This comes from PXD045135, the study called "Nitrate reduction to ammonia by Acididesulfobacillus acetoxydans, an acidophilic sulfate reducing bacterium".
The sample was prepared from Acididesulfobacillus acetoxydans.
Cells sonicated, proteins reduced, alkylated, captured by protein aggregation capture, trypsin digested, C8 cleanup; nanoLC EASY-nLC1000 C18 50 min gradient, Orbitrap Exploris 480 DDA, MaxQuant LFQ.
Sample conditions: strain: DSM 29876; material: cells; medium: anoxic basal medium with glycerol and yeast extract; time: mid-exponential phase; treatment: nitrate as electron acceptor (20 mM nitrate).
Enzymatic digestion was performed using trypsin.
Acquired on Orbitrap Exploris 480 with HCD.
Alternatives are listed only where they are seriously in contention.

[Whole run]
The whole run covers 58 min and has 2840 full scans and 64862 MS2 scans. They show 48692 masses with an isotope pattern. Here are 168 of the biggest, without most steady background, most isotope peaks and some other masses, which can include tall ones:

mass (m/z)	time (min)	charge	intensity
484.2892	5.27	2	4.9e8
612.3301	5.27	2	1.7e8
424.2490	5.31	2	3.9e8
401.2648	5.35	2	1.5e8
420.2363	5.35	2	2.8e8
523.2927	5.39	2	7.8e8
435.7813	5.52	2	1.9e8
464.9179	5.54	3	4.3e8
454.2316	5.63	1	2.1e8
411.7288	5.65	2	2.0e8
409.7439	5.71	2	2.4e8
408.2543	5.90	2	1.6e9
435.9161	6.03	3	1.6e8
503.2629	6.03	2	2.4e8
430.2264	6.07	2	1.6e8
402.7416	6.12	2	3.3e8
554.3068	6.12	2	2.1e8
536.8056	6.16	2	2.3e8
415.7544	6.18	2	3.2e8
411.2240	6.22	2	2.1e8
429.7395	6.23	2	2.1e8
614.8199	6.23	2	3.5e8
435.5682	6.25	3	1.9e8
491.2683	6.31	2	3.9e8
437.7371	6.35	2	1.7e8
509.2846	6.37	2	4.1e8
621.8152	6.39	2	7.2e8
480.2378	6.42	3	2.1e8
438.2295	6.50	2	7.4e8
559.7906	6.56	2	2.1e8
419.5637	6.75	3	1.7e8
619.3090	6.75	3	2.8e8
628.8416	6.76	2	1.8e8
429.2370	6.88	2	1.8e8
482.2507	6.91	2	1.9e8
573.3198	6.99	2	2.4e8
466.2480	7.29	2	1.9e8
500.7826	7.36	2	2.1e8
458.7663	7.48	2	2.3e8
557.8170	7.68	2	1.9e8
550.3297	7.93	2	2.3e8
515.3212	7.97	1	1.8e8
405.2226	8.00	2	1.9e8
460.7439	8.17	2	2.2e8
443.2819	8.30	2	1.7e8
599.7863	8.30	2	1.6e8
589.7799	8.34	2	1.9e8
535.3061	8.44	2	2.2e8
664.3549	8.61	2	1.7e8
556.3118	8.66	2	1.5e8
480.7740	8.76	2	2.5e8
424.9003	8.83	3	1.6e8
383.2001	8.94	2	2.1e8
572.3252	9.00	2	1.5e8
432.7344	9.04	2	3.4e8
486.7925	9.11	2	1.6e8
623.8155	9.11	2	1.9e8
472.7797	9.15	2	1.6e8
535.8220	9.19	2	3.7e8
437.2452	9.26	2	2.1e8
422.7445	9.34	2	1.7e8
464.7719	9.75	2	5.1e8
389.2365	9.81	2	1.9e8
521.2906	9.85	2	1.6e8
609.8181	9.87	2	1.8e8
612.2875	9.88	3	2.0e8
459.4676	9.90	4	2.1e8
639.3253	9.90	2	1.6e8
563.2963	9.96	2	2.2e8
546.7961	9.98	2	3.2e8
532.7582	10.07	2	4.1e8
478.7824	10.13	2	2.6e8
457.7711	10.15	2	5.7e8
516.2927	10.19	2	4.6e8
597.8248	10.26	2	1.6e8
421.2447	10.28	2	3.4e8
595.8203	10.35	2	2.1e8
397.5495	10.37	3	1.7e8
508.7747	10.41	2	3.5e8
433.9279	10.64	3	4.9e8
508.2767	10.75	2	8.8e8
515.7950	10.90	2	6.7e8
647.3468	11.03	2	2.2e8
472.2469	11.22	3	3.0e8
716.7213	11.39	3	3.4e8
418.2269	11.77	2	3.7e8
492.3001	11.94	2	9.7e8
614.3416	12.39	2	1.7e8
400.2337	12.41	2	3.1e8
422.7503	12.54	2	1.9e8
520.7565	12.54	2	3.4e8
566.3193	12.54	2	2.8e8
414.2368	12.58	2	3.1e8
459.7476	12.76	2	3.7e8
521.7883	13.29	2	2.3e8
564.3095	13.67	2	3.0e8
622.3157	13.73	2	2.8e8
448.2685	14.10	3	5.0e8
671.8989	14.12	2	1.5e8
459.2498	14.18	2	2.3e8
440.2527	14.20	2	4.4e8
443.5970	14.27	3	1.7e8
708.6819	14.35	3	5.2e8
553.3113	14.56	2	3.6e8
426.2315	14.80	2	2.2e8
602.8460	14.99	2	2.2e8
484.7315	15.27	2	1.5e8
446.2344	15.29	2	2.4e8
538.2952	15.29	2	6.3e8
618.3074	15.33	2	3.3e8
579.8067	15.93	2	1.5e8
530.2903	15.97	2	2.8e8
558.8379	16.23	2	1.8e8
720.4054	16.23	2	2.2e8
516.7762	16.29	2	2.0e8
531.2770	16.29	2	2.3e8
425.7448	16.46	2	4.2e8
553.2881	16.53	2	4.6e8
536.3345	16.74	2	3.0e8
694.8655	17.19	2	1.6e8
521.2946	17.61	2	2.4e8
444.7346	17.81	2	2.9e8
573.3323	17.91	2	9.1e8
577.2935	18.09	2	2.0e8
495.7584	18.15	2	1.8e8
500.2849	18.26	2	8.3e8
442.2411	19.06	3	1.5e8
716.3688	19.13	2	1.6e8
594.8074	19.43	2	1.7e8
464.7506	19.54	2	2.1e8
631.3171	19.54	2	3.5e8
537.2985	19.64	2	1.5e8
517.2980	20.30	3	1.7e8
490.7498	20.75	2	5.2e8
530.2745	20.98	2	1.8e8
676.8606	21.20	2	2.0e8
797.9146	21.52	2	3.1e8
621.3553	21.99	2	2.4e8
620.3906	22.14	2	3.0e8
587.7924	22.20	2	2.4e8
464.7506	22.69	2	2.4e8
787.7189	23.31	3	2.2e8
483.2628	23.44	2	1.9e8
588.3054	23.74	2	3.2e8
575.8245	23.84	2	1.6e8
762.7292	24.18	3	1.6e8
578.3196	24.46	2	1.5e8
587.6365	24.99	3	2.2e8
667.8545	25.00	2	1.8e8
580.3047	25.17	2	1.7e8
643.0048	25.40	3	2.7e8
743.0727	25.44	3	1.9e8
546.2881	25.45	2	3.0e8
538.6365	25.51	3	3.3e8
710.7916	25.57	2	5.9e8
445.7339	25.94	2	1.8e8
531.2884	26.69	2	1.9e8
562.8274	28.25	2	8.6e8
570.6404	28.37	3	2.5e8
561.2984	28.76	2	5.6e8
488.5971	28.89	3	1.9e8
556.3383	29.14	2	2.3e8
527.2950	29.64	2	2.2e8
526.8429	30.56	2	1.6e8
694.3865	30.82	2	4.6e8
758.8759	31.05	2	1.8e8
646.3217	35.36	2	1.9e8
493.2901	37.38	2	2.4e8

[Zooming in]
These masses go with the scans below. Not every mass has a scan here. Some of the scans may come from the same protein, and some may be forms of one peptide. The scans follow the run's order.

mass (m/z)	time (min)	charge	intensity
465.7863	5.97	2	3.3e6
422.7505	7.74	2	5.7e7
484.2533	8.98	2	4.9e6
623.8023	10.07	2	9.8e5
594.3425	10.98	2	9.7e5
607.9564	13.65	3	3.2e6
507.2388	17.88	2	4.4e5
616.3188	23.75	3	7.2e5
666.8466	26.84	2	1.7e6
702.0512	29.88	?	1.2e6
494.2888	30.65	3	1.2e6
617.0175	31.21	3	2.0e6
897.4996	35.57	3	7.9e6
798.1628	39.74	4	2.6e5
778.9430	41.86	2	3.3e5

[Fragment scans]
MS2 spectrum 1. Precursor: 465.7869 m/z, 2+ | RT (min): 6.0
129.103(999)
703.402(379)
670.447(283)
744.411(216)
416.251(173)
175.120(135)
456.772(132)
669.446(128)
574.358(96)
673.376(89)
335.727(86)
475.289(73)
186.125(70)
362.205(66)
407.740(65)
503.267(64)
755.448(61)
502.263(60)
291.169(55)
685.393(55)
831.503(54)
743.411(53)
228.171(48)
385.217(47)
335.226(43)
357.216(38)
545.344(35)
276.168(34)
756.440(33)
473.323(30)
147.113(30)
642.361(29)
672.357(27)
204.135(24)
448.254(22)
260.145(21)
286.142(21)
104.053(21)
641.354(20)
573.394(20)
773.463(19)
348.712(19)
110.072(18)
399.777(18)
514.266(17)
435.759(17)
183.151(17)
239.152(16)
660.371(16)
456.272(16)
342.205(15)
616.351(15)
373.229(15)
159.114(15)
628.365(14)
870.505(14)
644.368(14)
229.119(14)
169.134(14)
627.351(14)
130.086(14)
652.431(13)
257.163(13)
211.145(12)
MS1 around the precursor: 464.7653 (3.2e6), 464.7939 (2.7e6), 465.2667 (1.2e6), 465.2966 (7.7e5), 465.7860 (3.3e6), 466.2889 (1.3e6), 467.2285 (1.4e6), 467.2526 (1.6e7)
Potential peptides:
1. VKEVLASGK: 99%
Fragment annotation:
- y1-H2O, 129.103
- y1-NH3, 130.086
- y1, 147.113
- y2-H2O, 186.125
- y2, 204.135
- b2-NH3, 211.145
- b2, 228.171
- y3, 291.169
- int EVL, 342.205
- b3, 357.216
- y4, 362.205
- y8-NH3++, 407.740
- y8++, 416.251
- y5, 475.289
- y6, 574.358
- y7-H2O, 685.393
- y7, 703.402
- y8, 831.503

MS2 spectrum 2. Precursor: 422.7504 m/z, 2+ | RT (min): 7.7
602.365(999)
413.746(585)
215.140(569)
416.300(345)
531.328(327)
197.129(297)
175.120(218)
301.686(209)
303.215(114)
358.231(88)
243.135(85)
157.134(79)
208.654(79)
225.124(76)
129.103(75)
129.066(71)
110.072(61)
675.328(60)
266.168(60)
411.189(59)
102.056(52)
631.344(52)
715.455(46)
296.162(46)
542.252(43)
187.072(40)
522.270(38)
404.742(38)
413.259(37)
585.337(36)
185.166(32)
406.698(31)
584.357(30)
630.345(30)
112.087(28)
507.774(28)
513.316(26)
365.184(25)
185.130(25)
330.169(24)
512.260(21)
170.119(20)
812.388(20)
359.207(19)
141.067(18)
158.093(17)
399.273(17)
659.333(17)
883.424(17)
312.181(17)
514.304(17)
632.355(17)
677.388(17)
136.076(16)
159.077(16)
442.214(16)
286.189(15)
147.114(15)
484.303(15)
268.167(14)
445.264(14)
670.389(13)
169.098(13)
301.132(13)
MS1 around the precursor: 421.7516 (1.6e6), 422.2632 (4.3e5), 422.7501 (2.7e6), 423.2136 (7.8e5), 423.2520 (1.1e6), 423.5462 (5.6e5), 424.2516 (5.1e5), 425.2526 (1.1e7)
Potential peptides:
1. EIADLKR: 99%
Fragment annotation:
- a1, 102.056
- imm. R-NH3, 112.087
- y1-NH3, 158.093
- int AD-CO, 159.077
- y1, 175.120
- int AD, 187.072
- a2, 215.140
- b2-H2O, 225.124
- b2, 243.135
- y4++, 266.168
- y2-NH3, 286.189
- b3-H2O, 296.162
- y5++, 301.686
- y2, 303.215
- y6++, 358.231
- y3-NH3, 399.273
- b4-H2O, 411.189
- parent-H2O++, 413.746
- y3, 416.300
- y4-H2O, 513.316
- y4-NH3, 514.304
- y4, 531.328
- y5-H2O, 584.357
- y5-NH3, 585.337
- y5, 602.365
- y6, 715.455
Probable second peptide in the scan: ALAEAHYAEHR [z=3] - b2 185.130, y2 312.181, y4 512.260, y5 675.328, y6 812.388, y7 883.424

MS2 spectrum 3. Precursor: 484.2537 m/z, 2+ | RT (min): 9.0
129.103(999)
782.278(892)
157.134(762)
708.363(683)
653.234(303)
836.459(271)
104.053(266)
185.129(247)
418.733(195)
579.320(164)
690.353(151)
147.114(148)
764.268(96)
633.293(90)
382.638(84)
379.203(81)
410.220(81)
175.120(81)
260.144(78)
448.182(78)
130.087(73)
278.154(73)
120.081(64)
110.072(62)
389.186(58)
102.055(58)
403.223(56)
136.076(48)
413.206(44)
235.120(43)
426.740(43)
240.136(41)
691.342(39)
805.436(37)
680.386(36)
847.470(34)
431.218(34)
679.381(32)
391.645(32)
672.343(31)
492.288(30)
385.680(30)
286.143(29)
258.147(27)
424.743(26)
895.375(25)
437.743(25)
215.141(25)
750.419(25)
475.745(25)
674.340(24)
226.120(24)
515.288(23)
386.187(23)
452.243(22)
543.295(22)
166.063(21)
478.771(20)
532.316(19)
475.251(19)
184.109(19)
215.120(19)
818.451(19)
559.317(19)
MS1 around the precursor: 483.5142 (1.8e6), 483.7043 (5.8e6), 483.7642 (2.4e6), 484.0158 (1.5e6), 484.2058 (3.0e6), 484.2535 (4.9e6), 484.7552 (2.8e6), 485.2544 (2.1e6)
Potential peptides:
1. MKESLTMK: 99%
Fragment annotation:
- imm. E, 102.055
- imm. M, 104.053
- y1-H2O, 129.103
- y1-NH3, 130.087
- y1, 147.114
- b2, 260.144
- y2, 278.154
- y3, 379.203
- b3, 389.186
- y7-NH3++, 410.220
- y7++, 418.733
- int ESLT, 431.218
- parent-H2O++, 475.251
- parent-NH3++, 475.745
- y4, 492.288
- y5, 579.320
- b6-H2O, 672.343
- b6, 690.353
- y6-NH3, 691.342
- y6, 708.363
- y7-H2O, 818.451
- y7, 836.459

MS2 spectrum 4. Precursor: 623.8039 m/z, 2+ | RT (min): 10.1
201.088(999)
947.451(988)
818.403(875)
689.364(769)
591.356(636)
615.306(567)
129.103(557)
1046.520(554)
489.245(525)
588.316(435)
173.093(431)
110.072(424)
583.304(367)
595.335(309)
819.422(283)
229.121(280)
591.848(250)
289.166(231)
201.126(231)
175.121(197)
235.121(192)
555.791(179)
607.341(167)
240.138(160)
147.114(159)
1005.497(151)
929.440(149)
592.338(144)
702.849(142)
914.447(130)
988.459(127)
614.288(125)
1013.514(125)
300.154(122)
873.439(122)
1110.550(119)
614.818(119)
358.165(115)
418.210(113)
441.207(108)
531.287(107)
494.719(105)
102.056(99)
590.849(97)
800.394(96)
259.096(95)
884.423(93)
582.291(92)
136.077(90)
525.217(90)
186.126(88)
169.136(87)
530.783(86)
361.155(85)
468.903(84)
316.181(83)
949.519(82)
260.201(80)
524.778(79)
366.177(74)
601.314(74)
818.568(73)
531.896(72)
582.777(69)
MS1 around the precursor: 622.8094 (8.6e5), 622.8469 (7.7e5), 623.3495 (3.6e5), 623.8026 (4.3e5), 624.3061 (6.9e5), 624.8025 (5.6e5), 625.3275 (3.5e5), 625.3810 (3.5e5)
Potential peptides:
1. AEVEETVAENR: 99%
Fragment annotation:
- imm. E, 102.056
- a2, 173.093
- y1, 175.121
- b2, 201.088
- int TV, 201.126
- int EV, 229.121
- int EE, 259.096
- y2, 289.166
- b3, 300.154
- int EVE, 358.165
- y3, 418.210
- y4, 489.245
- y5, 588.316
- y6, 689.364
- y7-H2O, 800.394
- y7, 818.403
- y8-H2O, 929.440
- y8, 947.451
- y9, 1046.520

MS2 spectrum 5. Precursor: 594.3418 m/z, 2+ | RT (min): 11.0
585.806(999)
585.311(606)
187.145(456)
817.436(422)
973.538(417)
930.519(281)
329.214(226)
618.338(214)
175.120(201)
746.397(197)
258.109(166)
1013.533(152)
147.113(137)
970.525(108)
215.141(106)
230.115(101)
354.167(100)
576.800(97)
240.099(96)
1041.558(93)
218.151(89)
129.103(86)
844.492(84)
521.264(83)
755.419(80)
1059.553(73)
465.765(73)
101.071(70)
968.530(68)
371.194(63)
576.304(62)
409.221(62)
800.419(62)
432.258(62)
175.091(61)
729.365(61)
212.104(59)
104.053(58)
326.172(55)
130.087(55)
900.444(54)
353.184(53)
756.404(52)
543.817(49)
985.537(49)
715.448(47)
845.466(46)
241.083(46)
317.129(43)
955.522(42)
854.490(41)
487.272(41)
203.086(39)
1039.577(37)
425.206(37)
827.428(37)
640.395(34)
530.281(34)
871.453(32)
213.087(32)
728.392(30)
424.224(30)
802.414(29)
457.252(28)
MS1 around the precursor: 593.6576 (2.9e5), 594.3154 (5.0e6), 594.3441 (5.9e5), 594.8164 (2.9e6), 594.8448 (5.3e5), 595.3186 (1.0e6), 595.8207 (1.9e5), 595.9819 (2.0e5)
Potential peptides:
1. TIEEERLVAK: 99%
Fragment annotation:
- y1-H2O, 129.103
- y1-NH3, 130.087
- y1, 147.113
- a2, 187.145
- b2, 215.141
- y2, 218.151
- b3-H2O, 326.172
- y8++, 487.272
- y9++, 543.817
- y6, 715.448
- y7, 844.492
- b7, 871.453
- y8-H2O, 955.522
- b8, 970.525
- y8, 973.538
- b9, 1041.558
Probable second peptide in the scan: QEIAQWREK [z=2] - b2 258.109, b3 371.194, y3 432.258, y4 618.338, y5 746.397, y6 817.436, y7 930.519

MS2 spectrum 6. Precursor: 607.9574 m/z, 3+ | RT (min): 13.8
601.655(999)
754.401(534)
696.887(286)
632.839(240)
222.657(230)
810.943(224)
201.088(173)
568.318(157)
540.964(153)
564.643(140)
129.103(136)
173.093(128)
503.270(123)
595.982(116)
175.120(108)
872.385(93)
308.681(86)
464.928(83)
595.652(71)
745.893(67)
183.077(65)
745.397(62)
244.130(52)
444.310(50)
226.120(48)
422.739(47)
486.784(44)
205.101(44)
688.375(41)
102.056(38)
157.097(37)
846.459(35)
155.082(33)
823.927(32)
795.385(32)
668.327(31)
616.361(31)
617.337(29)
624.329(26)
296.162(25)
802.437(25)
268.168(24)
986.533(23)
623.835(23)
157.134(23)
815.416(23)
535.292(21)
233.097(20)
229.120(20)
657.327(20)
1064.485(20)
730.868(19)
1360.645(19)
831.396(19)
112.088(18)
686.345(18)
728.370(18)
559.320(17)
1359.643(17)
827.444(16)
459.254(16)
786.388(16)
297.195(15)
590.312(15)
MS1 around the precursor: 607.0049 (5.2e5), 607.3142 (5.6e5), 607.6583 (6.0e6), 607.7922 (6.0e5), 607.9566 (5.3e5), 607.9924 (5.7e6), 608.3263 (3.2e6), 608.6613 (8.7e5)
Potential peptides:
1. TMEFVTSGEHADVDRK: 60%
Fragment annotation:
- imm. E, 102.056
- imm. R-NH3, 112.088
- y1-H2O, 129.103
- a2, 205.101
- b2, 233.097
- y12++, 657.327
- y6-NH3, 686.345
- y13++, 730.868
- y14-H2O++, 786.388
- y14++, 795.385

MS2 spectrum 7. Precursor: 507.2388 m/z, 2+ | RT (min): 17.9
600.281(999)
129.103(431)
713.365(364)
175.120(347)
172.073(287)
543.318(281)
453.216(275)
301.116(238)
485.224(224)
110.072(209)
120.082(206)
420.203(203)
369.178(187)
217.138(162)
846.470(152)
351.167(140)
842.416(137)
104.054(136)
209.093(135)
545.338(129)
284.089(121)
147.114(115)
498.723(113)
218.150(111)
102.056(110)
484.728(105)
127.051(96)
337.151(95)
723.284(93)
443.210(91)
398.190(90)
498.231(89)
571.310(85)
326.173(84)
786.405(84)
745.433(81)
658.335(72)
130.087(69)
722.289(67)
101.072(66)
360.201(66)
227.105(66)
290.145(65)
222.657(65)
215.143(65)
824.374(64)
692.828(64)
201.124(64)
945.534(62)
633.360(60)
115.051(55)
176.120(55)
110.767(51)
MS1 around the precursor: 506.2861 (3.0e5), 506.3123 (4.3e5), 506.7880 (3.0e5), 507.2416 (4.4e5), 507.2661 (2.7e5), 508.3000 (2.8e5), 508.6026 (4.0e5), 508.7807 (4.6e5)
Potential peptides:
1. GNEIFYDR: 99%
Fragment annotation:
- imm. E, 102.056
- imm. F, 120.082
- b2, 172.073
- y1, 175.120
- b3-NH3, 284.089
- y2, 290.145
- b3, 301.116
- y3, 453.216
- parent-H2O++, 498.231
- parent-NH3++, 498.723
- y4, 600.281
- y5, 713.365
- y6, 842.416

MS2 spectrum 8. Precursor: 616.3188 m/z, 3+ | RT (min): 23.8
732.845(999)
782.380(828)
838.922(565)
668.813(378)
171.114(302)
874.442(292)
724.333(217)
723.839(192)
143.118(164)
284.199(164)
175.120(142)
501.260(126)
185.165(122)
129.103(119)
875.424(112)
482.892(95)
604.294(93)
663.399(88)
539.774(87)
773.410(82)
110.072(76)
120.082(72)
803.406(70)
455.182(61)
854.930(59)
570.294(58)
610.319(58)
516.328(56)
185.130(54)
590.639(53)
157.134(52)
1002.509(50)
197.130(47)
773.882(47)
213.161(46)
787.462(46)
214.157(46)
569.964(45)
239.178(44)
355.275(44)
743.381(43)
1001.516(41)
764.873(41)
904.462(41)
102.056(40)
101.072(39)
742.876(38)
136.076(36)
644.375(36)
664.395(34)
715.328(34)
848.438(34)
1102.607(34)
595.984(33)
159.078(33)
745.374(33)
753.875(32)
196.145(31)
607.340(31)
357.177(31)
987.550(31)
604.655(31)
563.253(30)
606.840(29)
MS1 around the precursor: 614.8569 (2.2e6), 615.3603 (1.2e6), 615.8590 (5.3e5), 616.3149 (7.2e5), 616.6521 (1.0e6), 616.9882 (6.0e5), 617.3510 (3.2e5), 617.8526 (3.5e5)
Potential peptides:
1. VALVQEESVMREATER: 99%
Fragment annotation:
- imm. Q, 101.072
- imm. E, 102.056
- a2, 143.118
- int AL-CO, 157.134
- b2, 171.114
- y1, 175.120
- int AL, 185.130
- int LV-CO, 185.165
- int LV, 213.161
- b3, 284.199
- int VQE, 357.177
- y9++, 539.774
- y10++, 604.294
- parent-H2O+++, 610.319
- y11++, 668.813
- y12-H2O++, 723.839
- y12-NH3++, 724.333
- y12++, 732.845
- y6-H2O, 743.381
- y13++, 782.380
- y14++, 838.922
- y15++, 874.442

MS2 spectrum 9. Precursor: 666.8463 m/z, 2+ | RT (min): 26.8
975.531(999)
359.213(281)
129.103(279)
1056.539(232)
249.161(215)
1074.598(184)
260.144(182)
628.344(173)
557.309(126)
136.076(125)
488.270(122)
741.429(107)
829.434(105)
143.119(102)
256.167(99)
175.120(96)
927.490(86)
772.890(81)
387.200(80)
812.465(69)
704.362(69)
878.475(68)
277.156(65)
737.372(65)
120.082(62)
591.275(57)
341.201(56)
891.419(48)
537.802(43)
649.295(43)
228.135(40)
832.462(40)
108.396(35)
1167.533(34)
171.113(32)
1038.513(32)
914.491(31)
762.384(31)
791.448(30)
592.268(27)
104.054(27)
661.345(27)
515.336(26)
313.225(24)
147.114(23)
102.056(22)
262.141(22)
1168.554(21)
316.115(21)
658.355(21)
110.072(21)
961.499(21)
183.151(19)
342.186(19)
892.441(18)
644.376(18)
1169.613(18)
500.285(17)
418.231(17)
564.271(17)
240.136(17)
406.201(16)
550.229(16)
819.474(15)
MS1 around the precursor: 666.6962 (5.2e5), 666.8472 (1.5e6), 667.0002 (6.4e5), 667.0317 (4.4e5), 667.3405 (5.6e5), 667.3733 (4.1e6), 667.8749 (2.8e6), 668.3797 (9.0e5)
Potential peptides:
1. YIEDALAGIPDR: 99%
Fragment annotation:
- imm. E, 102.056
- imm. Y, 136.076
- y1, 175.120
- a2, 249.161
- int ALA, 256.167
- b2, 277.156
- int EDA, 316.115
- y3, 387.200
- b3, 406.201
- y4, 500.285
- y5, 557.309
- a5, 564.271
- b5, 592.268
- y6, 628.344
- y7, 741.429
- y8, 812.465
- y9, 927.490
- y10-H2O, 1038.513
- y10, 1056.539
- y11, 1169.613
Probable second peptide in the scan: RYDDVLEFEKLSAEER [z=3] - b4 550.229, y5 591.275, b5 649.295, y6 704.362, b6 762.384, y7 832.462, b7 891.419, y8 961.499, b9 1167.533

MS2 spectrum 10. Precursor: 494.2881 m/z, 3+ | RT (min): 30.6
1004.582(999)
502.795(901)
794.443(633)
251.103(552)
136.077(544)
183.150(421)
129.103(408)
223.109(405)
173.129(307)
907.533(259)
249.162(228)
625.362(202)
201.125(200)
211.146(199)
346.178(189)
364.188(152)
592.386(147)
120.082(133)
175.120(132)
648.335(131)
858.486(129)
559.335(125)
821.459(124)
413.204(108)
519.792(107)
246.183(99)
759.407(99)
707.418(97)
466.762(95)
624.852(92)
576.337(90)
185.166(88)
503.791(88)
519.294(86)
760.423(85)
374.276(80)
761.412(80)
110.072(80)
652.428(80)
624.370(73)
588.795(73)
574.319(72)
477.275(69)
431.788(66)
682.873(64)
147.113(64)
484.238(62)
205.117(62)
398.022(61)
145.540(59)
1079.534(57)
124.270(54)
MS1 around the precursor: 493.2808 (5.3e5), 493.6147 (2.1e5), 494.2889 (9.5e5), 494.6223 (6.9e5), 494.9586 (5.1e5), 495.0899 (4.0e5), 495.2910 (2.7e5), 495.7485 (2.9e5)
Potential peptides:
1. ISYLPLSDAFKVK: 99%
Fragment annotation:
- imm. F, 120.082
- y1-H2O, 129.103
- imm. Y, 136.077
- y1, 147.113
- a2, 173.129
- int LP-CO, 183.150
- b2, 201.125
- int LP, 211.146
- int SY-CO, 223.109
- y2, 246.183
- int SY, 251.103
- b3-H2O, 346.178
- b3, 364.188
- y3, 374.276
- int PLSD, 413.204
- b4, 477.275
- y9++, 502.795
- y10++, 559.335
- b5, 574.319
- y5, 592.386
- y6, 707.418
- y7, 794.443
- y8, 907.533
- y9, 1004.582

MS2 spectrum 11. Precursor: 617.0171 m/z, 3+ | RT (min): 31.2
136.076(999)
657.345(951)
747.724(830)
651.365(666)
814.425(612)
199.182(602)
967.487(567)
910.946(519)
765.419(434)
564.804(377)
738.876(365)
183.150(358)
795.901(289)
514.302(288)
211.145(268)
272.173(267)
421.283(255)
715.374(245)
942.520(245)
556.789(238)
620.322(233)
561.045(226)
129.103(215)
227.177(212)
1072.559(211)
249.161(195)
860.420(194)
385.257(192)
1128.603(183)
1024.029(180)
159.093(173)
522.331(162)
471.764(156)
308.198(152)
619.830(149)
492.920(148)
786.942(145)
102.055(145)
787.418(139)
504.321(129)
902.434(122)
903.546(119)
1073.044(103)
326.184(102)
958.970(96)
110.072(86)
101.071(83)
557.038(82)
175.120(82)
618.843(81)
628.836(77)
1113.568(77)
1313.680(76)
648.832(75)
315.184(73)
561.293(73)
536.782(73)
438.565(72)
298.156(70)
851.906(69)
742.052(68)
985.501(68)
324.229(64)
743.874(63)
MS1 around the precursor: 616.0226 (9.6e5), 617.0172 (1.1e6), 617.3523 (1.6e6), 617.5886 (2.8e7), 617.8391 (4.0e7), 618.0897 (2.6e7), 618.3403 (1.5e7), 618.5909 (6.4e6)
Potential peptides:
1. YIEDALAGIPDRIFKK: 60%
Fragment annotation:
- imm. E, 102.055
- y1-H2O, 129.103
- imm. Y, 136.076
- a2, 249.161
- b12-H2O++, 648.832
- y14++, 786.942
- y7, 903.546
Probable second peptide in the scan: LLPPIITENYGQWKYHEIPR [z=4] - y1 175.120, b2 227.177, y2 272.173, b3 324.229, y3 385.257, b4 421.283, y4 514.302, y6 814.425, y7 942.520, y10 1313.680

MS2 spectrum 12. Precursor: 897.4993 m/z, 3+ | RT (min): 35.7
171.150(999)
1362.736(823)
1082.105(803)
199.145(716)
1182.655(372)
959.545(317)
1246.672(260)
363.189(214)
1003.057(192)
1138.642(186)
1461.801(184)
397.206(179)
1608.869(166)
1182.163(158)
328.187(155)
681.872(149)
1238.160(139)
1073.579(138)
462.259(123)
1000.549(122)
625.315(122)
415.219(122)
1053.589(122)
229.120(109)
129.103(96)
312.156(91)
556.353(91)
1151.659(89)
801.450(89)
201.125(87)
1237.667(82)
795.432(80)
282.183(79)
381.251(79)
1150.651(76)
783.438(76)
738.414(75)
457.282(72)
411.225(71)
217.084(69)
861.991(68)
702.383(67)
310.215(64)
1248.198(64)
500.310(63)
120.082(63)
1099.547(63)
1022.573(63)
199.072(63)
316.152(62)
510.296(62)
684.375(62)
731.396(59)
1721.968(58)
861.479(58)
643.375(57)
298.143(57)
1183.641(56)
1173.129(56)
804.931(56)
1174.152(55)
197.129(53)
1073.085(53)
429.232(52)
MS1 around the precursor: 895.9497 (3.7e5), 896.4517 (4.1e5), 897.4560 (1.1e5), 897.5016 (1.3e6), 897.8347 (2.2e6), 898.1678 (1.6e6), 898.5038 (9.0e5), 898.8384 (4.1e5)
Potential peptides:
1. VVESLGTSPVLFVPDKNLGLYVSEK: 99%
Fragment annotation:
- imm. F, 120.082
- y1-H2O, 129.103
- a2, 171.150
- int PV, 197.129
- int ES-H2O, 199.072
- b2, 199.145
- int SL, 201.125
- int ES, 217.084
- int VE, 229.120
- int VES-H2O, 298.143
- int PVL, 310.215
- int VPD, 312.156
- int VES, 316.152
- b3, 328.187
- y3, 363.189
- b4-H2O, 397.206
- b4, 415.219
- int PVLF, 457.282
- y4, 462.259
- b5-H2O, 510.296
- int PVLFV, 556.353
- y5, 625.315
- y12++, 681.872
- y13++, 731.396
- y6, 738.414
- y7, 795.432
- y14++, 804.931
- y15++, 861.479
- y17++, 959.545
- y18++, 1003.057
- y19++, 1053.589
- y20-H2O++, 1073.085
- y20-NH3++, 1073.579
- y20++, 1082.105
- y21++, 1138.642
- y10, 1150.651
- y10 iso1, 1151.659
- y22-H2O++, 1173.129
- y22++, 1182.163
- y22++ iso1, 1182.655
- y23-H2O++, 1237.667
- y23-NH3++, 1238.160
- y23++, 1246.672
- y12, 1362.736
- y13, 1461.801
- y14, 1608.869
- y15, 1721.968

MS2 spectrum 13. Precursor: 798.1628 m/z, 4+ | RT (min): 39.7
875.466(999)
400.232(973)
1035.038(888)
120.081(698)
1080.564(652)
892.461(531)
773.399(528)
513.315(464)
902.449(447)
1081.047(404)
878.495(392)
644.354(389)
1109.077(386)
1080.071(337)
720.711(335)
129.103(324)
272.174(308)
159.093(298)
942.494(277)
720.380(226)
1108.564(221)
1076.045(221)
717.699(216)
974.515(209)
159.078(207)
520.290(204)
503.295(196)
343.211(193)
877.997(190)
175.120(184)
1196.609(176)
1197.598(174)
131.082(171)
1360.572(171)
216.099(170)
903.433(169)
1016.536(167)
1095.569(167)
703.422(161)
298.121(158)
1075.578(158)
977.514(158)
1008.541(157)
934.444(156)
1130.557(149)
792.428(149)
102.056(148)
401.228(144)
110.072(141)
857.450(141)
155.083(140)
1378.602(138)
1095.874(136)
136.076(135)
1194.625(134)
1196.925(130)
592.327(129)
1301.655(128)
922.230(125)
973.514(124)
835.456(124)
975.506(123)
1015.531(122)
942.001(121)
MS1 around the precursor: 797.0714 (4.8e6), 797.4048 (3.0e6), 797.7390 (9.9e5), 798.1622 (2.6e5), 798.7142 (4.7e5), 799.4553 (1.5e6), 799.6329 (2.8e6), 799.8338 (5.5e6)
Potential peptides:
1. AVILAHYYQRPEVQDVADFVGDSLQLSR: 90%
Fragment annotation:
- imm. E, 102.056
- imm. H, 110.072
- imm. F, 120.081
- imm. Y, 136.076
- y1, 175.120
- y6-H2O++, 343.211
- y4, 503.295
- y6, 703.422
- y8-H2O, 857.450
- y8, 875.466
- b15++, 892.461
- b16++, 942.001
- y9, 974.515
- b17++, 977.514
- b18++, 1035.038
- b19++, 1108.564

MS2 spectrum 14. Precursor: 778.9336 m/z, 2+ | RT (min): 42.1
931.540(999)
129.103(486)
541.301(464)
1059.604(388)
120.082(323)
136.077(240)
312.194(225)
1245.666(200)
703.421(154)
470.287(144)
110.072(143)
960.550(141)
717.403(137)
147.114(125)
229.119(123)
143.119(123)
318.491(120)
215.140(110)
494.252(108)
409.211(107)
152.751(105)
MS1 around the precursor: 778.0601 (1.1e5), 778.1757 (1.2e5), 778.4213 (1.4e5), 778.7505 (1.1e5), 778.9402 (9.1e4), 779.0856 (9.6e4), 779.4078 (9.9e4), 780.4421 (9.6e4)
Potential peptides:
1. TPLWQPGTLLAGFR: 60%
Fragment annotation:
- imm. F, 120.082
- int TL, 215.140
- b3, 312.194
- y9, 931.540
- y10, 1059.604
- y11, 1245.666

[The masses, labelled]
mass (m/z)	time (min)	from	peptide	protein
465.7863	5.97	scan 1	VKEVLASGK	Integrator complex subunit 11 (A0A8S0XZ37)
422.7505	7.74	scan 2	EIADLKR	nadA
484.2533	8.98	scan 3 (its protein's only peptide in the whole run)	MKESLTMK	Uncharacterized protein (A0A8S0Y2X2) (rests on one peptide)
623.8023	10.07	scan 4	AEVEETVAENR	Aminotransferase (A0A8S0XCI3)
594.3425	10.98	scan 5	TIEEERLVAK	Integrator complex subunit 11 (A0A8S0XZ37)
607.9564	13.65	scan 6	TMEFVTSGEHADVDRK (uncertain)	Aerobic-type carbon monoxide dehydrogenase, middle subunit CoxM/CutM-like protein (A0A8S0X176), if the peptide is right
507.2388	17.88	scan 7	GNEIFYDR	Integrator complex subunit 11 (A0A8S0XZ37)
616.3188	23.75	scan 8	VALVQEESVMREATER	Aminotransferase (A0A8S0XCI3)
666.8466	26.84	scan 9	YIEDALAGIPDR	Integrator complex subunit 11 (A0A8S0XZ37)
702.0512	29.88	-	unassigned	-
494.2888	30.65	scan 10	ISYLPLSDAFKVK	Integrator complex subunit 11 (A0A8S0XZ37)
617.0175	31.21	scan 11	YIEDALAGIPDRIFKK (uncertain)	Integrator complex subunit 11 (A0A8S0XZ37), if the peptide is right
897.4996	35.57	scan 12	VVESLGTSPVLFVPDKNLGLYVSEK	nadA
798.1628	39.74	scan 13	AVILAHYYQRPEVQDVADFVGDSLQLSR	nadA
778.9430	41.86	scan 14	TPLWQPGTLLAGFR (uncertain)	Aerobic-type carbon monoxide dehydrogenase, middle subunit CoxM/CutM-like protein (A0A8S0X176), if the peptide is right

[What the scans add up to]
- Scans 1, 5, 7, 9 and 10: 5 peptides of Integrator complex subunit 11 (DEACI_2884, A0A8S0XZ37). These scans cover residues 204-222, 286-293, 640-652 and 709-720 of its 833 residues. Scan 11 may belong here too.
- Scans 2, 12 and 13: 3 peptides of Quinolinate synthase (nadA, A0A8S0X3A6). These scans cover residues 16-22, 26-53 and 142-166 of its 309 residues.
- Scans 4 and 8: 2 peptides of Aminotransferase (DEACI_0361, A0A8S0XCI3). These scans cover residues 286-296 and 367-382 of its 391 residues.